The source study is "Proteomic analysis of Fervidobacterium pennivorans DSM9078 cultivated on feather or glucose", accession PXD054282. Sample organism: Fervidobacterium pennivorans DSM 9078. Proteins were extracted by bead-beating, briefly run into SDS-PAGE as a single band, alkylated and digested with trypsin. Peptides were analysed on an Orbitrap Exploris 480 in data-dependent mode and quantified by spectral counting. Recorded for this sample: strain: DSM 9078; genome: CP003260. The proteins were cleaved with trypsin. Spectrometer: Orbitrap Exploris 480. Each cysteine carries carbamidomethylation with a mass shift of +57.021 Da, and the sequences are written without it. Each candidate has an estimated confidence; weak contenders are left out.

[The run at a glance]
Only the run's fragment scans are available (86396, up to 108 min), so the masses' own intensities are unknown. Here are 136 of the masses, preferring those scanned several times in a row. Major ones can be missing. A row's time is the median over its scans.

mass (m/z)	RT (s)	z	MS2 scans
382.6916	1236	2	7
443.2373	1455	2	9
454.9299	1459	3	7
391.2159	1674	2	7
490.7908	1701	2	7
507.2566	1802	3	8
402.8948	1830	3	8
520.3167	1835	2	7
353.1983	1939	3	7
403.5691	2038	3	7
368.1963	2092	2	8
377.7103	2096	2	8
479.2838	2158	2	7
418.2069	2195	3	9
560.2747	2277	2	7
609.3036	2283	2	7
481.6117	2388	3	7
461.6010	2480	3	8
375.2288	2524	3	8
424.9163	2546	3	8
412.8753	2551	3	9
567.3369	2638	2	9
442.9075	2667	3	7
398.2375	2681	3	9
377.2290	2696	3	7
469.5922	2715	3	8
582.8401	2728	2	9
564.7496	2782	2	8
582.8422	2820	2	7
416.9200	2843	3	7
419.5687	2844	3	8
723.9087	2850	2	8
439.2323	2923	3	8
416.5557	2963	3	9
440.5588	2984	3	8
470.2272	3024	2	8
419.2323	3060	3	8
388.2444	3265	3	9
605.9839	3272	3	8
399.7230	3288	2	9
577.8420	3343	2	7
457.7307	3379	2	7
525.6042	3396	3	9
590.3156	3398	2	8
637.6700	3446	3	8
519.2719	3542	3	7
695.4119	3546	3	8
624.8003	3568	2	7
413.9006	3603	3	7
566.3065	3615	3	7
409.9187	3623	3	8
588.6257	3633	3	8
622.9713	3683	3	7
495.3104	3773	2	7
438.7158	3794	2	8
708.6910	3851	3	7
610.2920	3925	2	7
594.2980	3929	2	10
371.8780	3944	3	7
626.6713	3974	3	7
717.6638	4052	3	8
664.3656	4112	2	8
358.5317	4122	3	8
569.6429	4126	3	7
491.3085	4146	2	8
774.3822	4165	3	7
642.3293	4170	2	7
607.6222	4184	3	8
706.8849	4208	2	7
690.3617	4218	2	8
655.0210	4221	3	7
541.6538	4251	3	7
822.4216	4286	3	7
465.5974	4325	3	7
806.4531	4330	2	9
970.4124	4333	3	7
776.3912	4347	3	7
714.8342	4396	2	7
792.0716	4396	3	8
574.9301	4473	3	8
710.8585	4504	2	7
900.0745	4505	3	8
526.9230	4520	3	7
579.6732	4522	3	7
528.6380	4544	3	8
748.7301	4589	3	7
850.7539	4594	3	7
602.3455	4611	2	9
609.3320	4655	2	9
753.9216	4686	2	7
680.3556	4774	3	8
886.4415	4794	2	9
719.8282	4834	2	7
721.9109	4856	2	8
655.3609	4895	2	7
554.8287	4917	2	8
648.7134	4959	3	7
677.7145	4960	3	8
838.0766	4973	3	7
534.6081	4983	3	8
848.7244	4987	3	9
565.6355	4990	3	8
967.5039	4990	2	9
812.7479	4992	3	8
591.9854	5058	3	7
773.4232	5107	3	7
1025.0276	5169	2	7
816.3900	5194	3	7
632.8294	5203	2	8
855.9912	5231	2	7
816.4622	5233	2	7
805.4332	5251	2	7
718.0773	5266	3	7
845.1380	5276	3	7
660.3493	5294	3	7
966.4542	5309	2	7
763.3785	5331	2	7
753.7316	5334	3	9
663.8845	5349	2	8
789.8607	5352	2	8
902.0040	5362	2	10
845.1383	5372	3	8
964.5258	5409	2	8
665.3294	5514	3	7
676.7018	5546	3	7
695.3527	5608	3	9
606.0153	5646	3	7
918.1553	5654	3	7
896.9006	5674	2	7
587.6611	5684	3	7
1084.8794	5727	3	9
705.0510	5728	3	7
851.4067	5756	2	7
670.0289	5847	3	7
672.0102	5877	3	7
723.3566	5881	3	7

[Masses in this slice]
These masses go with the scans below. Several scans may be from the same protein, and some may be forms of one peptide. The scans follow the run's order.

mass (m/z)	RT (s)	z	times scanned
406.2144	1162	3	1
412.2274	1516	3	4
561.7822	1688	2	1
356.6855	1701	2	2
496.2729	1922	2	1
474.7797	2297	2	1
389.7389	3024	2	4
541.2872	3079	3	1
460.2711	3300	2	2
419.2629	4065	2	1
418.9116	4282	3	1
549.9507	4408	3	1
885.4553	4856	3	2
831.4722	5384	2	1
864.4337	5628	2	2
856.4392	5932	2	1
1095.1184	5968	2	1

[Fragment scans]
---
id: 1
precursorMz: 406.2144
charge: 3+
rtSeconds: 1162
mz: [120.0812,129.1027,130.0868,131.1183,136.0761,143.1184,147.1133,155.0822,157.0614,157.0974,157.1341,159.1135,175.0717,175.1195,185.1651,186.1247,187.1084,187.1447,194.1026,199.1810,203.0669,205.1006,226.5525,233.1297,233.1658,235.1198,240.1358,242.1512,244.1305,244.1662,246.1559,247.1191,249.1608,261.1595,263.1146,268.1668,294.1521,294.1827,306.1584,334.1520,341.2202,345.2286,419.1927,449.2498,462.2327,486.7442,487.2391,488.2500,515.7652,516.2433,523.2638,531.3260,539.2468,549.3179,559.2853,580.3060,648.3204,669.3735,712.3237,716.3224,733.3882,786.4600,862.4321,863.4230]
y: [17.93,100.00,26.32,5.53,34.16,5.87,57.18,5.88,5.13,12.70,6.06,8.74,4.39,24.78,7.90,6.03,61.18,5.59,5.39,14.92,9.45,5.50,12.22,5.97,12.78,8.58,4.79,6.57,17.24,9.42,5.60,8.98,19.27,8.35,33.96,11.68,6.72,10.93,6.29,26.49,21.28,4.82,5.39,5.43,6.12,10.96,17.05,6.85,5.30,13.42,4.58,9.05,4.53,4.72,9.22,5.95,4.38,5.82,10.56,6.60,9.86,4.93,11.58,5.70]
Marked peaks: 147.1133: y1, 244.1662: y2, 341.2202: y3, 488.2500: y4, 786.4600: y7, 515.7652: y9^2, 559.2853: y10^2, 187.1084: b2, 487.2391: b9^2, 129.1027: y1-H2O, 130.0868: y1-NH3, 449.2498: y8-H2O^2, 159.1135: a2
Proposed peptide: VSDEGKIM(+15.99)PPK (0.99)
From: DUF1015 domain-containing protein (Ferpe_0324, H9UAC2)

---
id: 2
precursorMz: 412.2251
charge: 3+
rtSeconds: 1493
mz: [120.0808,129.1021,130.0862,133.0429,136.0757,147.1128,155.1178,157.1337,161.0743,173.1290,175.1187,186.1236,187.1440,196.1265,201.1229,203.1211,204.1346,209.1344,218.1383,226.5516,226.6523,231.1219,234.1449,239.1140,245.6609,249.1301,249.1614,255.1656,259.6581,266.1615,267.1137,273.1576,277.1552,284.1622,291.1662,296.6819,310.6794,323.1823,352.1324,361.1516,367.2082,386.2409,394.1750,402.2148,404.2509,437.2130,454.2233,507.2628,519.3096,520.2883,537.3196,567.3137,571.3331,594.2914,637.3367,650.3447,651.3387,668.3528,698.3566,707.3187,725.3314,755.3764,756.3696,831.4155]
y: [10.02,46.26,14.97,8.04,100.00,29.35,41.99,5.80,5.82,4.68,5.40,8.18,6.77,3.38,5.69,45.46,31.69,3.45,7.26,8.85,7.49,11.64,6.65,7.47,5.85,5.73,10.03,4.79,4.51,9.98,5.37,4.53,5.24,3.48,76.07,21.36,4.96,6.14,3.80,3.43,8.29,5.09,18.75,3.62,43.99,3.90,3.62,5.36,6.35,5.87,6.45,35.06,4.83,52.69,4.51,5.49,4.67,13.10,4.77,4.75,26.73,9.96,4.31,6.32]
Marked peaks: 147.1128: y1, 204.1346: y2, 291.1662: y3, 404.2509: y4, 567.3137: y5, 284.1622: y5^2, 698.3566: y6, 755.3764: y7, 266.1615: b2, 367.2082: b3, 537.3196: b5, 668.3528: b6, 831.4155: b7, 129.1021: y1-H2O, 130.0862: y1-NH3, 186.1236: y2-H2O, 273.1576: y3-H2O, 386.2409: y4-H2O, 519.3096: b5-H2O, 520.2883: b5-NH3, 650.3447: b6-H2O, 507.2628: b9-H2O^2, 173.1290: LS-CO internal, 201.1229: LS internal, 239.1140: HT internal, 249.1614: YL-CO internal, 277.1552: YL internal, 352.1324: GMY internal, 136.0757: imm(Y)
Proposed peptide: KHTIGMYLSGK (0.99)
From: DUF1015 domain-containing protein (Ferpe_0324, H9UAC2)

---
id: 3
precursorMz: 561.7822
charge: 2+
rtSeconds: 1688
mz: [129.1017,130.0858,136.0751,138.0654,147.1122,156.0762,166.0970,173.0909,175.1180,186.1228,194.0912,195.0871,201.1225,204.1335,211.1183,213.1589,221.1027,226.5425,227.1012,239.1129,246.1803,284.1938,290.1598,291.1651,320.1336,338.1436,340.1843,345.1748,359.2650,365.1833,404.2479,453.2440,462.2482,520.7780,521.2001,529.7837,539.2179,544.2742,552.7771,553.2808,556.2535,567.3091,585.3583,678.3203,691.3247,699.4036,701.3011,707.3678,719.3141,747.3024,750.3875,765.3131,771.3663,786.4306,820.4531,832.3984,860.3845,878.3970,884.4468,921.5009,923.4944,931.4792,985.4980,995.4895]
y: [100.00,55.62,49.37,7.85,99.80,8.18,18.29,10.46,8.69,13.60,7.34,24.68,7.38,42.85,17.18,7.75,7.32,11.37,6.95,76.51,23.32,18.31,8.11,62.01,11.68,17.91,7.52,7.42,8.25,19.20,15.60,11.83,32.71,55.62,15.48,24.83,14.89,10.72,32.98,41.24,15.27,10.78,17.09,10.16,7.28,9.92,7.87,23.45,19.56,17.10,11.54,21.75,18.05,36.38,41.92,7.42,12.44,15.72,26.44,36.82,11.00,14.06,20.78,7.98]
Relative to scan 2, the neutral mass is about 112.10 Da lighter. Recurring here: that scan's y1, y2, y3, y4 and y5. Shifted by that mass: that scan's b6 to 556.2535 (b5 here), b7 to 719.3141 (b6 here).
Marked peaks: 147.1122: y1, 204.1335: y2, 291.1651: y3, 404.2479: y4, 567.3091: y5, 771.3663: y7, 884.4468: y8, 985.4980: y9, 239.1129: b2, 556.2535: b5, 719.3141: b6, 832.3984: b7, 129.1017: y1-H2O, 130.0858: y1-NH3, 186.1228: y2-H2O, 707.3678: y7-CH4SO, 820.4531: y8-CH4SO, 921.5009: y9-CH4SO, 221.1027: b2-H2O, 701.3011: b6-H2O, 211.1183: a2, 691.3247: a6, 529.7837: precursor-CH4SO^2, 552.7771: precursor-H2O^2, 201.1225: LS internal, 136.0751: imm(Y), 553.2808: precursor-H2O^2 M+1
Proposed peptide: HTIGM(+15.99)YLSGK (0.99)
From: DUF1015 domain-containing protein (Ferpe_0324, H9UAC2)

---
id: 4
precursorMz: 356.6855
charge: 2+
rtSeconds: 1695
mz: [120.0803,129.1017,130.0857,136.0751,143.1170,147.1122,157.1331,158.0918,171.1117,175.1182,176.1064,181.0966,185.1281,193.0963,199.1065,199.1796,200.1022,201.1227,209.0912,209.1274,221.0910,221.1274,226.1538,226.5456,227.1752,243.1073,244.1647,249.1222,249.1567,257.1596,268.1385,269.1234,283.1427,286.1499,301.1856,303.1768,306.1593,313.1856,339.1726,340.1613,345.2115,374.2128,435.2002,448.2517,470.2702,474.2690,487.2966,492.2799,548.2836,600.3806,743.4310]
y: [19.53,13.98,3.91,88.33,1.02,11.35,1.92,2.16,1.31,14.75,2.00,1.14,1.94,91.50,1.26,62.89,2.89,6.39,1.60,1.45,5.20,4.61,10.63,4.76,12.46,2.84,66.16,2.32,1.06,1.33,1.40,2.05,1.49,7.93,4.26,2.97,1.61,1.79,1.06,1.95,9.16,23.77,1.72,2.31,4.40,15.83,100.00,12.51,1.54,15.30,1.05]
Marked peaks: -
Proposed peptide: none found

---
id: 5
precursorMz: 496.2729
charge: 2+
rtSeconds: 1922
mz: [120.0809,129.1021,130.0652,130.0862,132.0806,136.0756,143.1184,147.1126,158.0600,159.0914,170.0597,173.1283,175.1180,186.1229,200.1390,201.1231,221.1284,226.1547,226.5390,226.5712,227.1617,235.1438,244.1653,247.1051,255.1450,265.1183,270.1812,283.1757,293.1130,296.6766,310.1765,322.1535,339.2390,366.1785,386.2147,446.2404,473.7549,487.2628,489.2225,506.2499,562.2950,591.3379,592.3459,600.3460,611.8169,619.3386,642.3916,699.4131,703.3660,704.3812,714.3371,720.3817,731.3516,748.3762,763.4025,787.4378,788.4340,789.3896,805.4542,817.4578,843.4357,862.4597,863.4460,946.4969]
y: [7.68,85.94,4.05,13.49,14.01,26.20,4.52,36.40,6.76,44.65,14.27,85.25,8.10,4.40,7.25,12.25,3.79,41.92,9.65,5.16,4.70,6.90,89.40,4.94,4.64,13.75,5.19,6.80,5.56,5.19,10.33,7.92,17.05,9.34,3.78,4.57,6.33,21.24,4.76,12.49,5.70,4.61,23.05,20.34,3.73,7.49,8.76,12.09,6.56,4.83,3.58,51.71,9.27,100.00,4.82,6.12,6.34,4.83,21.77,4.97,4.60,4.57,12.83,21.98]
Marked peaks: 147.1126: y1, 244.1653: y2, 642.3916: y5, 805.4542: y6, 506.2499: b3, 619.3386: b4, 748.3762: b5, 129.1021: y1-H2O, 130.0862: y1-NH3, 226.1547: y2-H2O, 787.4378: y6-H2O, 788.4340: y6-NH3, 489.2225: b3-NH3, 731.3516: b5-NH3, 366.1785: b5-NH3^2, 322.1535: a2, 591.3379: a4, 720.3817: a5, 487.2628: precursor-H2O^2, 562.2950: YRLE internal, 136.0756: imm(Y), 159.0914: imm(W)
Proposed peptide: WYRLEPK (0.99)
From: DUF1015 domain-containing protein (Ferpe_0324, H9UAC2)

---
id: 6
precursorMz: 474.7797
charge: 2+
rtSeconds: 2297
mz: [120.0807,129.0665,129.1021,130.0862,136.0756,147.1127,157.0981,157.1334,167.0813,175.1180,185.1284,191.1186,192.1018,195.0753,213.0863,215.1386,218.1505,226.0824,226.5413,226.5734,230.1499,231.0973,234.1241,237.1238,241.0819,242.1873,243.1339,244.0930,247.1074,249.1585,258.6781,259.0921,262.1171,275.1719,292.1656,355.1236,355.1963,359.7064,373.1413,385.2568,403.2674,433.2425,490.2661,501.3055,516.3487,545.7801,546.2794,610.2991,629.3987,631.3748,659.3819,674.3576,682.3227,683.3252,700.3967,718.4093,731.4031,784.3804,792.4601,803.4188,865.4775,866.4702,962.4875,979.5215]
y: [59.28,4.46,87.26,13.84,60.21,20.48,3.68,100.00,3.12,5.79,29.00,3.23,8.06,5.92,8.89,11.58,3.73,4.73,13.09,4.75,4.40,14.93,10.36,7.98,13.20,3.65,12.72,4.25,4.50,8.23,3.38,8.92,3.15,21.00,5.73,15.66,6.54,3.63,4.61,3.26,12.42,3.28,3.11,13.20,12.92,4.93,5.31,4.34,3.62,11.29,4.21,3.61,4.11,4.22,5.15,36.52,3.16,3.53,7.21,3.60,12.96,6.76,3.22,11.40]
Marked peaks: 147.1127: y1, 501.3055: y4, 629.3987: y5, 792.4601: y6, 157.0981: b2, 674.3576: b6, 130.0862: y1-NH3, 129.1021: a2, 292.1656: a3, 355.1963: KPE internal, 136.0756: imm(Y)
Proposed peptide: GVYKPEKK (0.80)
From: DUF1015 domain-containing protein (Ferpe_0324, H9UAC2), if the peptide is right

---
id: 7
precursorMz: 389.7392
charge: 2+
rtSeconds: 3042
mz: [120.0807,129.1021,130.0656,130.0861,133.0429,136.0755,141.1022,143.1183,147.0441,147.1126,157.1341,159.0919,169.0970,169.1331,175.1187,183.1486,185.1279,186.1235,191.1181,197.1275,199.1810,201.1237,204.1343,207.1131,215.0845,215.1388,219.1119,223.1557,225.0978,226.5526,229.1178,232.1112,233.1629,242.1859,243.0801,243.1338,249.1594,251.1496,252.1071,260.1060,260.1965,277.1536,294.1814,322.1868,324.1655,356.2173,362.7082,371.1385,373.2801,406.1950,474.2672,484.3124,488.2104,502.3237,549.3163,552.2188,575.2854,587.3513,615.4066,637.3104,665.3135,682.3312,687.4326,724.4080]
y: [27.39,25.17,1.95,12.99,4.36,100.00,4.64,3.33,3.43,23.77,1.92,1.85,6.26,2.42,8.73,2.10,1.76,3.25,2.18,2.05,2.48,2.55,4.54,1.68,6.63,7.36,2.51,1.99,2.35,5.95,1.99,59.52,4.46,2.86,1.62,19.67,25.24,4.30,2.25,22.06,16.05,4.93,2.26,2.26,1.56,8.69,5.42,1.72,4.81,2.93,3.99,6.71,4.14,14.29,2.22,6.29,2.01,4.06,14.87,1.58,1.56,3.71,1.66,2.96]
Marked peaks: -
Proposed peptide: no peptide assigned

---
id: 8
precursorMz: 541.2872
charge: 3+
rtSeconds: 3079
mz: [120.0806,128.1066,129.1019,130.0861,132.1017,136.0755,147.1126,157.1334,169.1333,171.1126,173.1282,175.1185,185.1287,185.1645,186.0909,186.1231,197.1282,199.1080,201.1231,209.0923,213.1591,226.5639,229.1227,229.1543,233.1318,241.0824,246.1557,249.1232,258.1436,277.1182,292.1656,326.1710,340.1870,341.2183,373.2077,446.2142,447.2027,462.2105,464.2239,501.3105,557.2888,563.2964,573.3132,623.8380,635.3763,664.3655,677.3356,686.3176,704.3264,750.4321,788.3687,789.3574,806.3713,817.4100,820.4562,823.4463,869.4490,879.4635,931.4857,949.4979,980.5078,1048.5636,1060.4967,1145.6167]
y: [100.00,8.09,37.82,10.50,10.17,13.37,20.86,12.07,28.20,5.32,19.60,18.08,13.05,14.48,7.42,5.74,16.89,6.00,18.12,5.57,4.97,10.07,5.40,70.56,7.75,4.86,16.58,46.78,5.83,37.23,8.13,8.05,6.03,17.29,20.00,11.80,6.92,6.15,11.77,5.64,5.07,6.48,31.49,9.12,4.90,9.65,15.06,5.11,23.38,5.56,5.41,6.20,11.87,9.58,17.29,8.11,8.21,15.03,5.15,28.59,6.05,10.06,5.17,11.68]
Marked peaks: 147.1126: y1, 373.2077: y3, 664.3655: y5, 820.4562: y7, 949.4979: y8, 1048.5636: y9, 1145.6167: y10, 573.3132: y10^2, 623.8380: y11^2, 277.1182: b2, 129.1019: y1-H2O, 130.0861: y1-NH3, 258.1436: y2-H2O, 931.4857: y8-H2O, 249.1232: a2, 169.1333: PV-CO internal, 171.1126: TP-CO internal, 173.1282: VT-CO internal, 197.1282: PV internal, 199.1080: TP internal, 201.1231: VT internal, 292.1656: YK internal, 326.1710: PVE internal, 120.0806: imm(F), 136.0755: imm(Y)
Proposed peptide: FEVTPVEGVYKPEK (0.99)
From: DUF1015 domain-containing protein (Ferpe_0324, H9UAC2)

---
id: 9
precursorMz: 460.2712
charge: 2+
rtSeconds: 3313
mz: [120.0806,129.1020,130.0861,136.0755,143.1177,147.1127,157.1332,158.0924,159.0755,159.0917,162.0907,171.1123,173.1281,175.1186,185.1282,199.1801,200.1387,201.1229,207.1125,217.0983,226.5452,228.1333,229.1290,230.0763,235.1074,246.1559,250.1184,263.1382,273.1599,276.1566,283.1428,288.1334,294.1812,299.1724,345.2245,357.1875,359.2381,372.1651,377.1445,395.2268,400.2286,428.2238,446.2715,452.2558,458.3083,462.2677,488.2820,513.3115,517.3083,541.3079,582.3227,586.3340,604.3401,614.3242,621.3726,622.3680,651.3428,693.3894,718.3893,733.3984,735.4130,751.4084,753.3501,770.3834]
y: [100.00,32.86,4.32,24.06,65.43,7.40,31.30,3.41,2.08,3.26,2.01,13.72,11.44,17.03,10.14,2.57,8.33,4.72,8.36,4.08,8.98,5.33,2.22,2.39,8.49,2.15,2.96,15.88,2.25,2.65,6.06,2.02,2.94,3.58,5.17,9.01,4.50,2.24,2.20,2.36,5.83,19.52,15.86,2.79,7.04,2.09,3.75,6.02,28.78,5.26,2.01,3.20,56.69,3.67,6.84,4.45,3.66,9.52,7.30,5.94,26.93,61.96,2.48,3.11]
Marked peaks: 175.1186: y1, 345.2245: y3, 458.3083: y4, 621.3726: y5, 735.4130: y6, 185.1282: b2, 299.1724: b3, 158.0924: y1-NH3, 604.3401: y5-NH3, 718.3893: y6-NH3, 614.3242: b6-H2O, 157.1332: a2, 136.0755: imm(Y)
Proposed peptide: AINYLGIR (0.85)
From: AAA ATPase (Ferpe_0385, H9UAI2)
Probably mixed in: GIFSASLAR (2+, m/z 461.26): 171.1123: b2, 246.1559: y2, 359.2381: y3, 446.2715: y4, 517.3083: y5, 751.4084: y7

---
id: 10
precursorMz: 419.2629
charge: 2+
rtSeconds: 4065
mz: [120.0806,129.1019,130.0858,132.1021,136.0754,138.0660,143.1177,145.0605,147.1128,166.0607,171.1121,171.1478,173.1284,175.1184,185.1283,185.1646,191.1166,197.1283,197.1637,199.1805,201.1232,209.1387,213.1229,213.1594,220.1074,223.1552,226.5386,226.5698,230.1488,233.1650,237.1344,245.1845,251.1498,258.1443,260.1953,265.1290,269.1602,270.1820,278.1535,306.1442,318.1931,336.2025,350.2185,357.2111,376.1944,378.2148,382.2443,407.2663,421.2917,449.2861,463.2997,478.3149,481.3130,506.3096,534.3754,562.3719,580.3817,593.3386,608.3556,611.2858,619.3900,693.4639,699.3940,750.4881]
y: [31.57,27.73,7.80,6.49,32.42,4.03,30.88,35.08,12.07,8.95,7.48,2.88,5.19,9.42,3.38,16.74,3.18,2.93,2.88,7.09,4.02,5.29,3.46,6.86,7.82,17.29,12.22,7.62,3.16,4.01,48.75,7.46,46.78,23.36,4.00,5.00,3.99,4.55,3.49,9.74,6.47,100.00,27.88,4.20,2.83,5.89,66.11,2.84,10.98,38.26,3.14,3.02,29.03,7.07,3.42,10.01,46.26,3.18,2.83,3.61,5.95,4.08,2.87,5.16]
Marked peaks: 132.1021: y1, 245.1845: y2, 382.2443: y3, 481.3130: y4, 580.3817: y5, 693.4639: y6, 750.4881: y7, 145.0605: b2, 258.1443: b3, 357.2111: b4, 593.3386: b6, 463.2997: y4-H2O, 230.1488: a3, 270.1820: GIV internal, 336.2025: VVH internal, 350.2185: VHL internal, 449.2861: IVVH internal
Proposed peptide: SGIVVHLI (0.99)
From: DUF1015 domain-containing protein (Ferpe_0324, H9UAC2)

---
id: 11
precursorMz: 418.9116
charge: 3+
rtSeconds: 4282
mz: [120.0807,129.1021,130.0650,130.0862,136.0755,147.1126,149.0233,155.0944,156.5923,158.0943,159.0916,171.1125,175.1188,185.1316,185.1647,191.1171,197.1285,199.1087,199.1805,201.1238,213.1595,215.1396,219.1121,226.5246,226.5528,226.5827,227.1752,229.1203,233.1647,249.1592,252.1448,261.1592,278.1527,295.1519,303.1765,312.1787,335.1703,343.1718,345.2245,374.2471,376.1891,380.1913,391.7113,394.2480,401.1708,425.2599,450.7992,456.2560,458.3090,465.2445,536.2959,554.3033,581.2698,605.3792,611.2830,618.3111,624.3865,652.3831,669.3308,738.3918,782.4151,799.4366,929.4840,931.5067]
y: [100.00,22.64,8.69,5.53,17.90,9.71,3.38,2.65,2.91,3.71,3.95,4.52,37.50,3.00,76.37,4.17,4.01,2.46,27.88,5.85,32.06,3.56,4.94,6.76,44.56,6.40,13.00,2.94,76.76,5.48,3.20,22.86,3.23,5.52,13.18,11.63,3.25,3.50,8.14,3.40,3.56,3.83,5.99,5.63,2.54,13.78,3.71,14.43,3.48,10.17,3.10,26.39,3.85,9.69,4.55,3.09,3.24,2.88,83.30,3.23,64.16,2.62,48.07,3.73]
Marked peaks: 175.1188: y1, 312.1787: y2, 156.5923: y2^2, 425.2599: y3, 554.3033: y4, 669.3308: y5, 335.1703: y5^2, 782.4151: y6, 391.7113: y6^2, 929.4840: y7, 465.2445: y7^2, 213.1595: b2, 158.0943: y1-NH3, 295.1519: y2-NH3, 536.2959: y4-H2O, 185.1647: a2, 199.1805: LI-CO internal, 201.1238: ID-CO internal, 227.1752: LI internal, 229.1203: ID internal, 233.1647: IF-CO internal, 261.1592: IF internal, 376.1891: FID internal, 380.1913: EIH internal, 120.0807: imm(F)
Proposed peptide: VLIFIDEIHR (0.99)
From: AAA ATPase (Ferpe_0385, H9UAI2)

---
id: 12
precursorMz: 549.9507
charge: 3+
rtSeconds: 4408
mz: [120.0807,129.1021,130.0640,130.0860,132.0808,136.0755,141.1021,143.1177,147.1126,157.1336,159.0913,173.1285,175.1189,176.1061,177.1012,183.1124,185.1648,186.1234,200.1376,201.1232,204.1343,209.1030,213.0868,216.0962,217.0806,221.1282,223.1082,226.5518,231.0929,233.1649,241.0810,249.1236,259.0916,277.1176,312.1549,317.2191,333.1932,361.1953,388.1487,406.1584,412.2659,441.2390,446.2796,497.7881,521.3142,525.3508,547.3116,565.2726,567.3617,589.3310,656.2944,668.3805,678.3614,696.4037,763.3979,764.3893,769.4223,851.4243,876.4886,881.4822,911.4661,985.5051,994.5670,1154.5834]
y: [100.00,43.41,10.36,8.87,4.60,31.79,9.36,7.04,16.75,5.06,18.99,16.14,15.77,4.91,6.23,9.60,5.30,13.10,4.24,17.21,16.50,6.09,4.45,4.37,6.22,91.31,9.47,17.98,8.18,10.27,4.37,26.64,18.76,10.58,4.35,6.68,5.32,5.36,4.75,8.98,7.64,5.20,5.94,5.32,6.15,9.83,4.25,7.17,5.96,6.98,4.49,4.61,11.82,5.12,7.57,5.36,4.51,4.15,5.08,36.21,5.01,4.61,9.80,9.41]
Marked peaks: 147.1126: y1, 204.1343: y2, 317.2191: y3, 567.3617: y5, 696.4037: y6, 881.4822: y8, 994.5670: y9, 497.7881: y9^2, 249.1236: b2, 129.1021: y1-H2O, 130.0860: y1-NH3, 186.1234: y2-H2O, 221.1282: a2, 241.0810: EE-H2O internal, 259.0916: EE internal, 277.1176: FE internal, 388.1487: FEE-H2O internal, 406.1584: FEE internal, 120.0807: imm(F)
Proposed peptide: TFEEFIGQEHLLGK (0.99)
From: AAA ATPase (Ferpe_0385, H9UAI2)

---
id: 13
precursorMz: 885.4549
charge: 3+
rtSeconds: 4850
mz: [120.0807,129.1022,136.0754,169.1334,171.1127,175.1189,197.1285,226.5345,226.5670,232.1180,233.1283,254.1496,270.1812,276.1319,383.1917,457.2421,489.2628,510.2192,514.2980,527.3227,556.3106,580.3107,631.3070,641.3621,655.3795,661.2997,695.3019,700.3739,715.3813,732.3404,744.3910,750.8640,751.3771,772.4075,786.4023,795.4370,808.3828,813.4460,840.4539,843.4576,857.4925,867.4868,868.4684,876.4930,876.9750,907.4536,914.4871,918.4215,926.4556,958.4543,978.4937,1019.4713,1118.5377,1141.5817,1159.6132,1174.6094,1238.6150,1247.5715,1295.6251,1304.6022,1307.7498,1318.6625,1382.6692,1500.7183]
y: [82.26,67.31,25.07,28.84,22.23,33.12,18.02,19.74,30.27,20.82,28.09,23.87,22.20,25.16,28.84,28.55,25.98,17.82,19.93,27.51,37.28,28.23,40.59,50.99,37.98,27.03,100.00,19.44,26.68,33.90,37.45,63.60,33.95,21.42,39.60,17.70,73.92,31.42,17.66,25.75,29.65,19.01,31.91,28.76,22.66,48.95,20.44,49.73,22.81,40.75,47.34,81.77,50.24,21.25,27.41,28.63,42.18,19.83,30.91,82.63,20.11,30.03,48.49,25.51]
Marked peaks: -
Proposed peptide: not identified
A peptide near this m/z would explain some peaks: LSAPVGEVTWAGDWQR (2+, m/z 886.44): 175.1189: y1, 732.3404: y6, 918.4215: y7, 1019.4713: y8, 1118.5377: y9, 1304.6022: y11, 1500.7183: y13

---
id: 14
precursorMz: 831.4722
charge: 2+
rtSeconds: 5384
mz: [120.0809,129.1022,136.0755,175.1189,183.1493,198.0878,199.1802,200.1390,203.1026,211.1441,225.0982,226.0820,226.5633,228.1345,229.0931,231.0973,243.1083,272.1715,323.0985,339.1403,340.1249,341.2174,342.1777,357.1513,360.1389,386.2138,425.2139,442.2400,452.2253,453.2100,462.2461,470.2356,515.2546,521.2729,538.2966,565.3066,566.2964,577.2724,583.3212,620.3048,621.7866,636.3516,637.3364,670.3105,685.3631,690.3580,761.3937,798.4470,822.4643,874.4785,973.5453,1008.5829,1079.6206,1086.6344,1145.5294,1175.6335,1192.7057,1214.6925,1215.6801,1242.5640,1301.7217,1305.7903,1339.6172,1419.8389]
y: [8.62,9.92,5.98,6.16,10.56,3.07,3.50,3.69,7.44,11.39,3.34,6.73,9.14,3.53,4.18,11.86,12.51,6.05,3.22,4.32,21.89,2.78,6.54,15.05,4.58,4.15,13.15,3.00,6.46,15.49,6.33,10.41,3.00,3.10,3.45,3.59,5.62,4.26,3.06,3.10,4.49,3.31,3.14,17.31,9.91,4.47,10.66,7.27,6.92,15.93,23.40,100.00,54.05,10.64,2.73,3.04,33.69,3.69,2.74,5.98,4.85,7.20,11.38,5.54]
Marked peaks: 175.1189: y1, 272.1715: y2, 386.2138: y3, 515.2546: y4, 685.3631: y6, 798.4470: y7, 1008.5829: y9, 1079.6206: y10, 1192.7057: y11, 1305.7903: y12, 1419.8389: y13, 243.1083: b2, 357.1513: b3, 470.2356: b4, 583.3212: b5, 225.0982: b2-H2O, 226.0820: b2-NH3, 339.1403: b3-H2O, 340.1249: b3-NH3, 452.2253: b4-H2O, 453.2100: b4-NH3, 565.3066: b5-H2O, 566.2964: b5-NH3, 636.3516: b6-H2O, 637.3364: b6-NH3, 442.2400: a4, 822.4643: precursor-H2O^2, 183.1493: PI-CO internal, 200.1390: NL-CO internal, 211.1441: PI internal, 228.1345: NL internal, 229.0931: NN internal, 341.2174: NLL internal, 342.1777: NNL internal
Proposed peptide: QNNLLAPILGIENPR (0.99)
From: DUF1015 domain-containing protein (Ferpe_0324, H9UAC2)

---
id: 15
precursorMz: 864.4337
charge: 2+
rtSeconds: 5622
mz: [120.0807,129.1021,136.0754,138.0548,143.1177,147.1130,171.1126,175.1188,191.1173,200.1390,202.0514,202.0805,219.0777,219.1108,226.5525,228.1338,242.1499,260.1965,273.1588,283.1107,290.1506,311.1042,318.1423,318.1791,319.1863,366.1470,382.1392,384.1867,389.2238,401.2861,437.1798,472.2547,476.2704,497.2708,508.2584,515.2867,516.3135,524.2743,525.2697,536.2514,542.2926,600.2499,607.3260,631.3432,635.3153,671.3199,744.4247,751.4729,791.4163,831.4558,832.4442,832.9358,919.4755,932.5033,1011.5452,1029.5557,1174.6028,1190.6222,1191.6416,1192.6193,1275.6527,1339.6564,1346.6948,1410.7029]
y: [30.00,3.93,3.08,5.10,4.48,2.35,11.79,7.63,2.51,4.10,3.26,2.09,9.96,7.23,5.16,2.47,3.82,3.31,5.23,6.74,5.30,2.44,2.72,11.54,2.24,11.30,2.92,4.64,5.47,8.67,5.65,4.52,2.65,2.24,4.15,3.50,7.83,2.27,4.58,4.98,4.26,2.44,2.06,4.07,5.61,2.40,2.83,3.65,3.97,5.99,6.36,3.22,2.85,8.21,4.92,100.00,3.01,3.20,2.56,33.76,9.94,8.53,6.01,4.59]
Marked peaks: 175.1188: y1, 401.2861: y3, 516.3135: y4, 631.3432: y5, 744.4247: y6, 831.4558: y7, 932.5033: y8, 1029.5557: y9, 515.2867: y9^2, 1192.6193: y10, 1339.6564: y11, 1410.7029: y12, 171.1126: b2, 318.1791: b3, 536.2514: b5, 1011.5452: y9-H2O, 1174.6028: y10-H2O, 1275.6527: y11-CH4SO, 1346.6948: y12-CH4SO, 472.2547: b5-CH4SO, 635.3153: b6-CH4SO, 143.1177: a2, 508.2584: a5, 191.1173: AF-CO internal, 219.0777: AM(+15.99) internal, 219.1108: AF internal, 283.1107: M(+15.99)Y-CO internal, 290.1506: AFA internal, 311.1042: M(+15.99)Y internal, 366.1470: FAM(+15.99) internal, 120.0807: imm(F), 136.0754: imm(Y)
Proposed peptide: VAFAM(+15.99)YPTSIDDLLR (0.99)
From: DUF1015 domain-containing protein (Ferpe_0324, H9UAC2)

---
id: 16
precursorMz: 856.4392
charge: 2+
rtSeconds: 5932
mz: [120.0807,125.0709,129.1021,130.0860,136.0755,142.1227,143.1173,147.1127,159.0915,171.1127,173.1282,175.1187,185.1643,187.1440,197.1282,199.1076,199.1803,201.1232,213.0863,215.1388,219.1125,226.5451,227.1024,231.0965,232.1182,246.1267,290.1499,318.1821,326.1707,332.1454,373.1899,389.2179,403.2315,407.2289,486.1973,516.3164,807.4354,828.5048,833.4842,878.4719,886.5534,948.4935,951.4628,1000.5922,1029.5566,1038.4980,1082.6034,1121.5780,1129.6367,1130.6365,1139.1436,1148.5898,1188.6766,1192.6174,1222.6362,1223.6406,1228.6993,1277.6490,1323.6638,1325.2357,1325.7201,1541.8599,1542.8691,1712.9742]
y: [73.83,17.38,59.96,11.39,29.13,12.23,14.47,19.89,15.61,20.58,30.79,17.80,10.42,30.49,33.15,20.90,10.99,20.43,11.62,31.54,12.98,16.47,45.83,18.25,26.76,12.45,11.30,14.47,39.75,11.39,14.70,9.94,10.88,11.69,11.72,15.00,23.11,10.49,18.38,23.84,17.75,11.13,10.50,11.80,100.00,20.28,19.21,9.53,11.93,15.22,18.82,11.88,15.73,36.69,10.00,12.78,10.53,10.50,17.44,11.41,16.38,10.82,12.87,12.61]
Relative to scan 15, this peptide measures about 15.99 Da lighter. Recurring here: scan 15's b2, b3, y1, y4, y9 and y10. Shifted by that mass: scan 15's y11 to 1323.6638.
Marked peaks: 175.1187: y1, 516.3164: y4, 1029.5566: y9, 1192.6174: y10, 1323.6638: y11, 171.1127: b2, 318.1821: b3, 389.2179: b4, 407.2289: y7-H2O^2, 143.1173: a2, 290.1499: AFA internal, 120.0807: imm(F), 136.0755: imm(Y)
Proposed peptide: VAFAMYPTSIDDLLR (0.99)
From: DUF1015 domain-containing protein (Ferpe_0324, H9UAC2)

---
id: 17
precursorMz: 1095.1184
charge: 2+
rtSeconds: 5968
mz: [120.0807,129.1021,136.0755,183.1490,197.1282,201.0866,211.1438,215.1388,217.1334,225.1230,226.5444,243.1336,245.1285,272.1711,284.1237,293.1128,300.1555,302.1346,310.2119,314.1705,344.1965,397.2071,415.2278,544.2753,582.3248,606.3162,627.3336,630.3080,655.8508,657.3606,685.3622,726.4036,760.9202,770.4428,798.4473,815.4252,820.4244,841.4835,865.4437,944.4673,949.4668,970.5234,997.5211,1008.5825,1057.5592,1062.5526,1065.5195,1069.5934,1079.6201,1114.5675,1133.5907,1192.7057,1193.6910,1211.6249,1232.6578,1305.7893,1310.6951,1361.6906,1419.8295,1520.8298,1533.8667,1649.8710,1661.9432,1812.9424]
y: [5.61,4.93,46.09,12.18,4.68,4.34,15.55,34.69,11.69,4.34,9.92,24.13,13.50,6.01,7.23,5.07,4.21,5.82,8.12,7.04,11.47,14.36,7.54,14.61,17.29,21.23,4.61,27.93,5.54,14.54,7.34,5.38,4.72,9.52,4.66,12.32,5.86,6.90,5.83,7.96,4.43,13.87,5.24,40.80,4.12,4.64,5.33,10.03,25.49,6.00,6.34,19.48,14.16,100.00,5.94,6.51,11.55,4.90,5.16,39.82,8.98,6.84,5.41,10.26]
Against scan 14, the neutral mass is about 527.29 Da heavier. The peaks in common include that scan's y2, y6, y7, y9, y10, y11, y12 and y13.
Marked peaks: 272.1711: y2, 685.3622: y6, 798.4473: y7, 1008.5825: y9, 1079.6201: y10, 1192.7057: y11, 1305.7893: y12, 1419.8295: y13, 1533.8667: y14, 1661.9432: y15, 302.1346: b3, 284.1237: b3-H2O, 397.2071: b4-H2O, 300.1555: GIE internal
Proposed peptide: DVSILQNNLLAPILGIENPR (0.99)
From: DUF1015 domain-containing protein (Ferpe_0324, H9UAC2)

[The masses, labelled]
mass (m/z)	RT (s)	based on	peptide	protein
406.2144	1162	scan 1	VSDEGKIM(+15.99)PPK	DUF1015 domain-containing protein (H9UAC2)
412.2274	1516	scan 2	KHTIGMYLSGK	DUF1015 domain-containing protein (H9UAC2)
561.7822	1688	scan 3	HTIGM(+15.99)YLSGK	DUF1015 domain-containing protein (H9UAC2)
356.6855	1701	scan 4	unlabelled	-
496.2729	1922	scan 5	WYRLEPK	DUF1015 domain-containing protein (H9UAC2)
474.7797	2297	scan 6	GVYKPEKK (uncertain)	DUF1015 domain-containing protein (H9UAC2), if the peptide is right
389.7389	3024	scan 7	unlabelled	-
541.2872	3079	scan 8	FEVTPVEGVYKPEK	DUF1015 domain-containing protein (H9UAC2)
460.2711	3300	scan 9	AINYLGIR	AAA ATPase (H9UAI2)
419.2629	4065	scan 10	SGIVVHLI	DUF1015 domain-containing protein (H9UAC2)
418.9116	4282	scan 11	VLIFIDEIHR	AAA ATPase (H9UAI2)
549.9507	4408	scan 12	TFEEFIGQEHLLGK	AAA ATPase (H9UAI2)
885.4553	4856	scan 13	unlabelled	-
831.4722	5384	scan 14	QNNLLAPILGIENPR	DUF1015 domain-containing protein (H9UAC2)
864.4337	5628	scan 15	VAFAM(+15.99)YPTSIDDLLR	DUF1015 domain-containing protein (H9UAC2)
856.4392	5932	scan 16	VAFAMYPTSIDDLLR	DUF1015 domain-containing protein (H9UAC2)
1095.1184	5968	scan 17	DVSILQNNLLAPILGIENPR	DUF1015 domain-containing protein (H9UAC2)

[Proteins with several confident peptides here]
- Scans 1, 2, 3, 5, 8, 10, 14, 15, 16 and 17: 9 peptides of DUF1015 domain-containing protein (Ferpe_0324, H9UAC2). These scans cover residues 277-308, 322-341, 369-394 and 404-411 of its 411 residues. Scan 6 may belong here too.
- Scans 9, 11 and 12: 3 peptides of AAA ATPase (Ferpe_0385, H9UAI2). These scans cover residues 12-25, 95-104 and 164-171 of its 418 residues.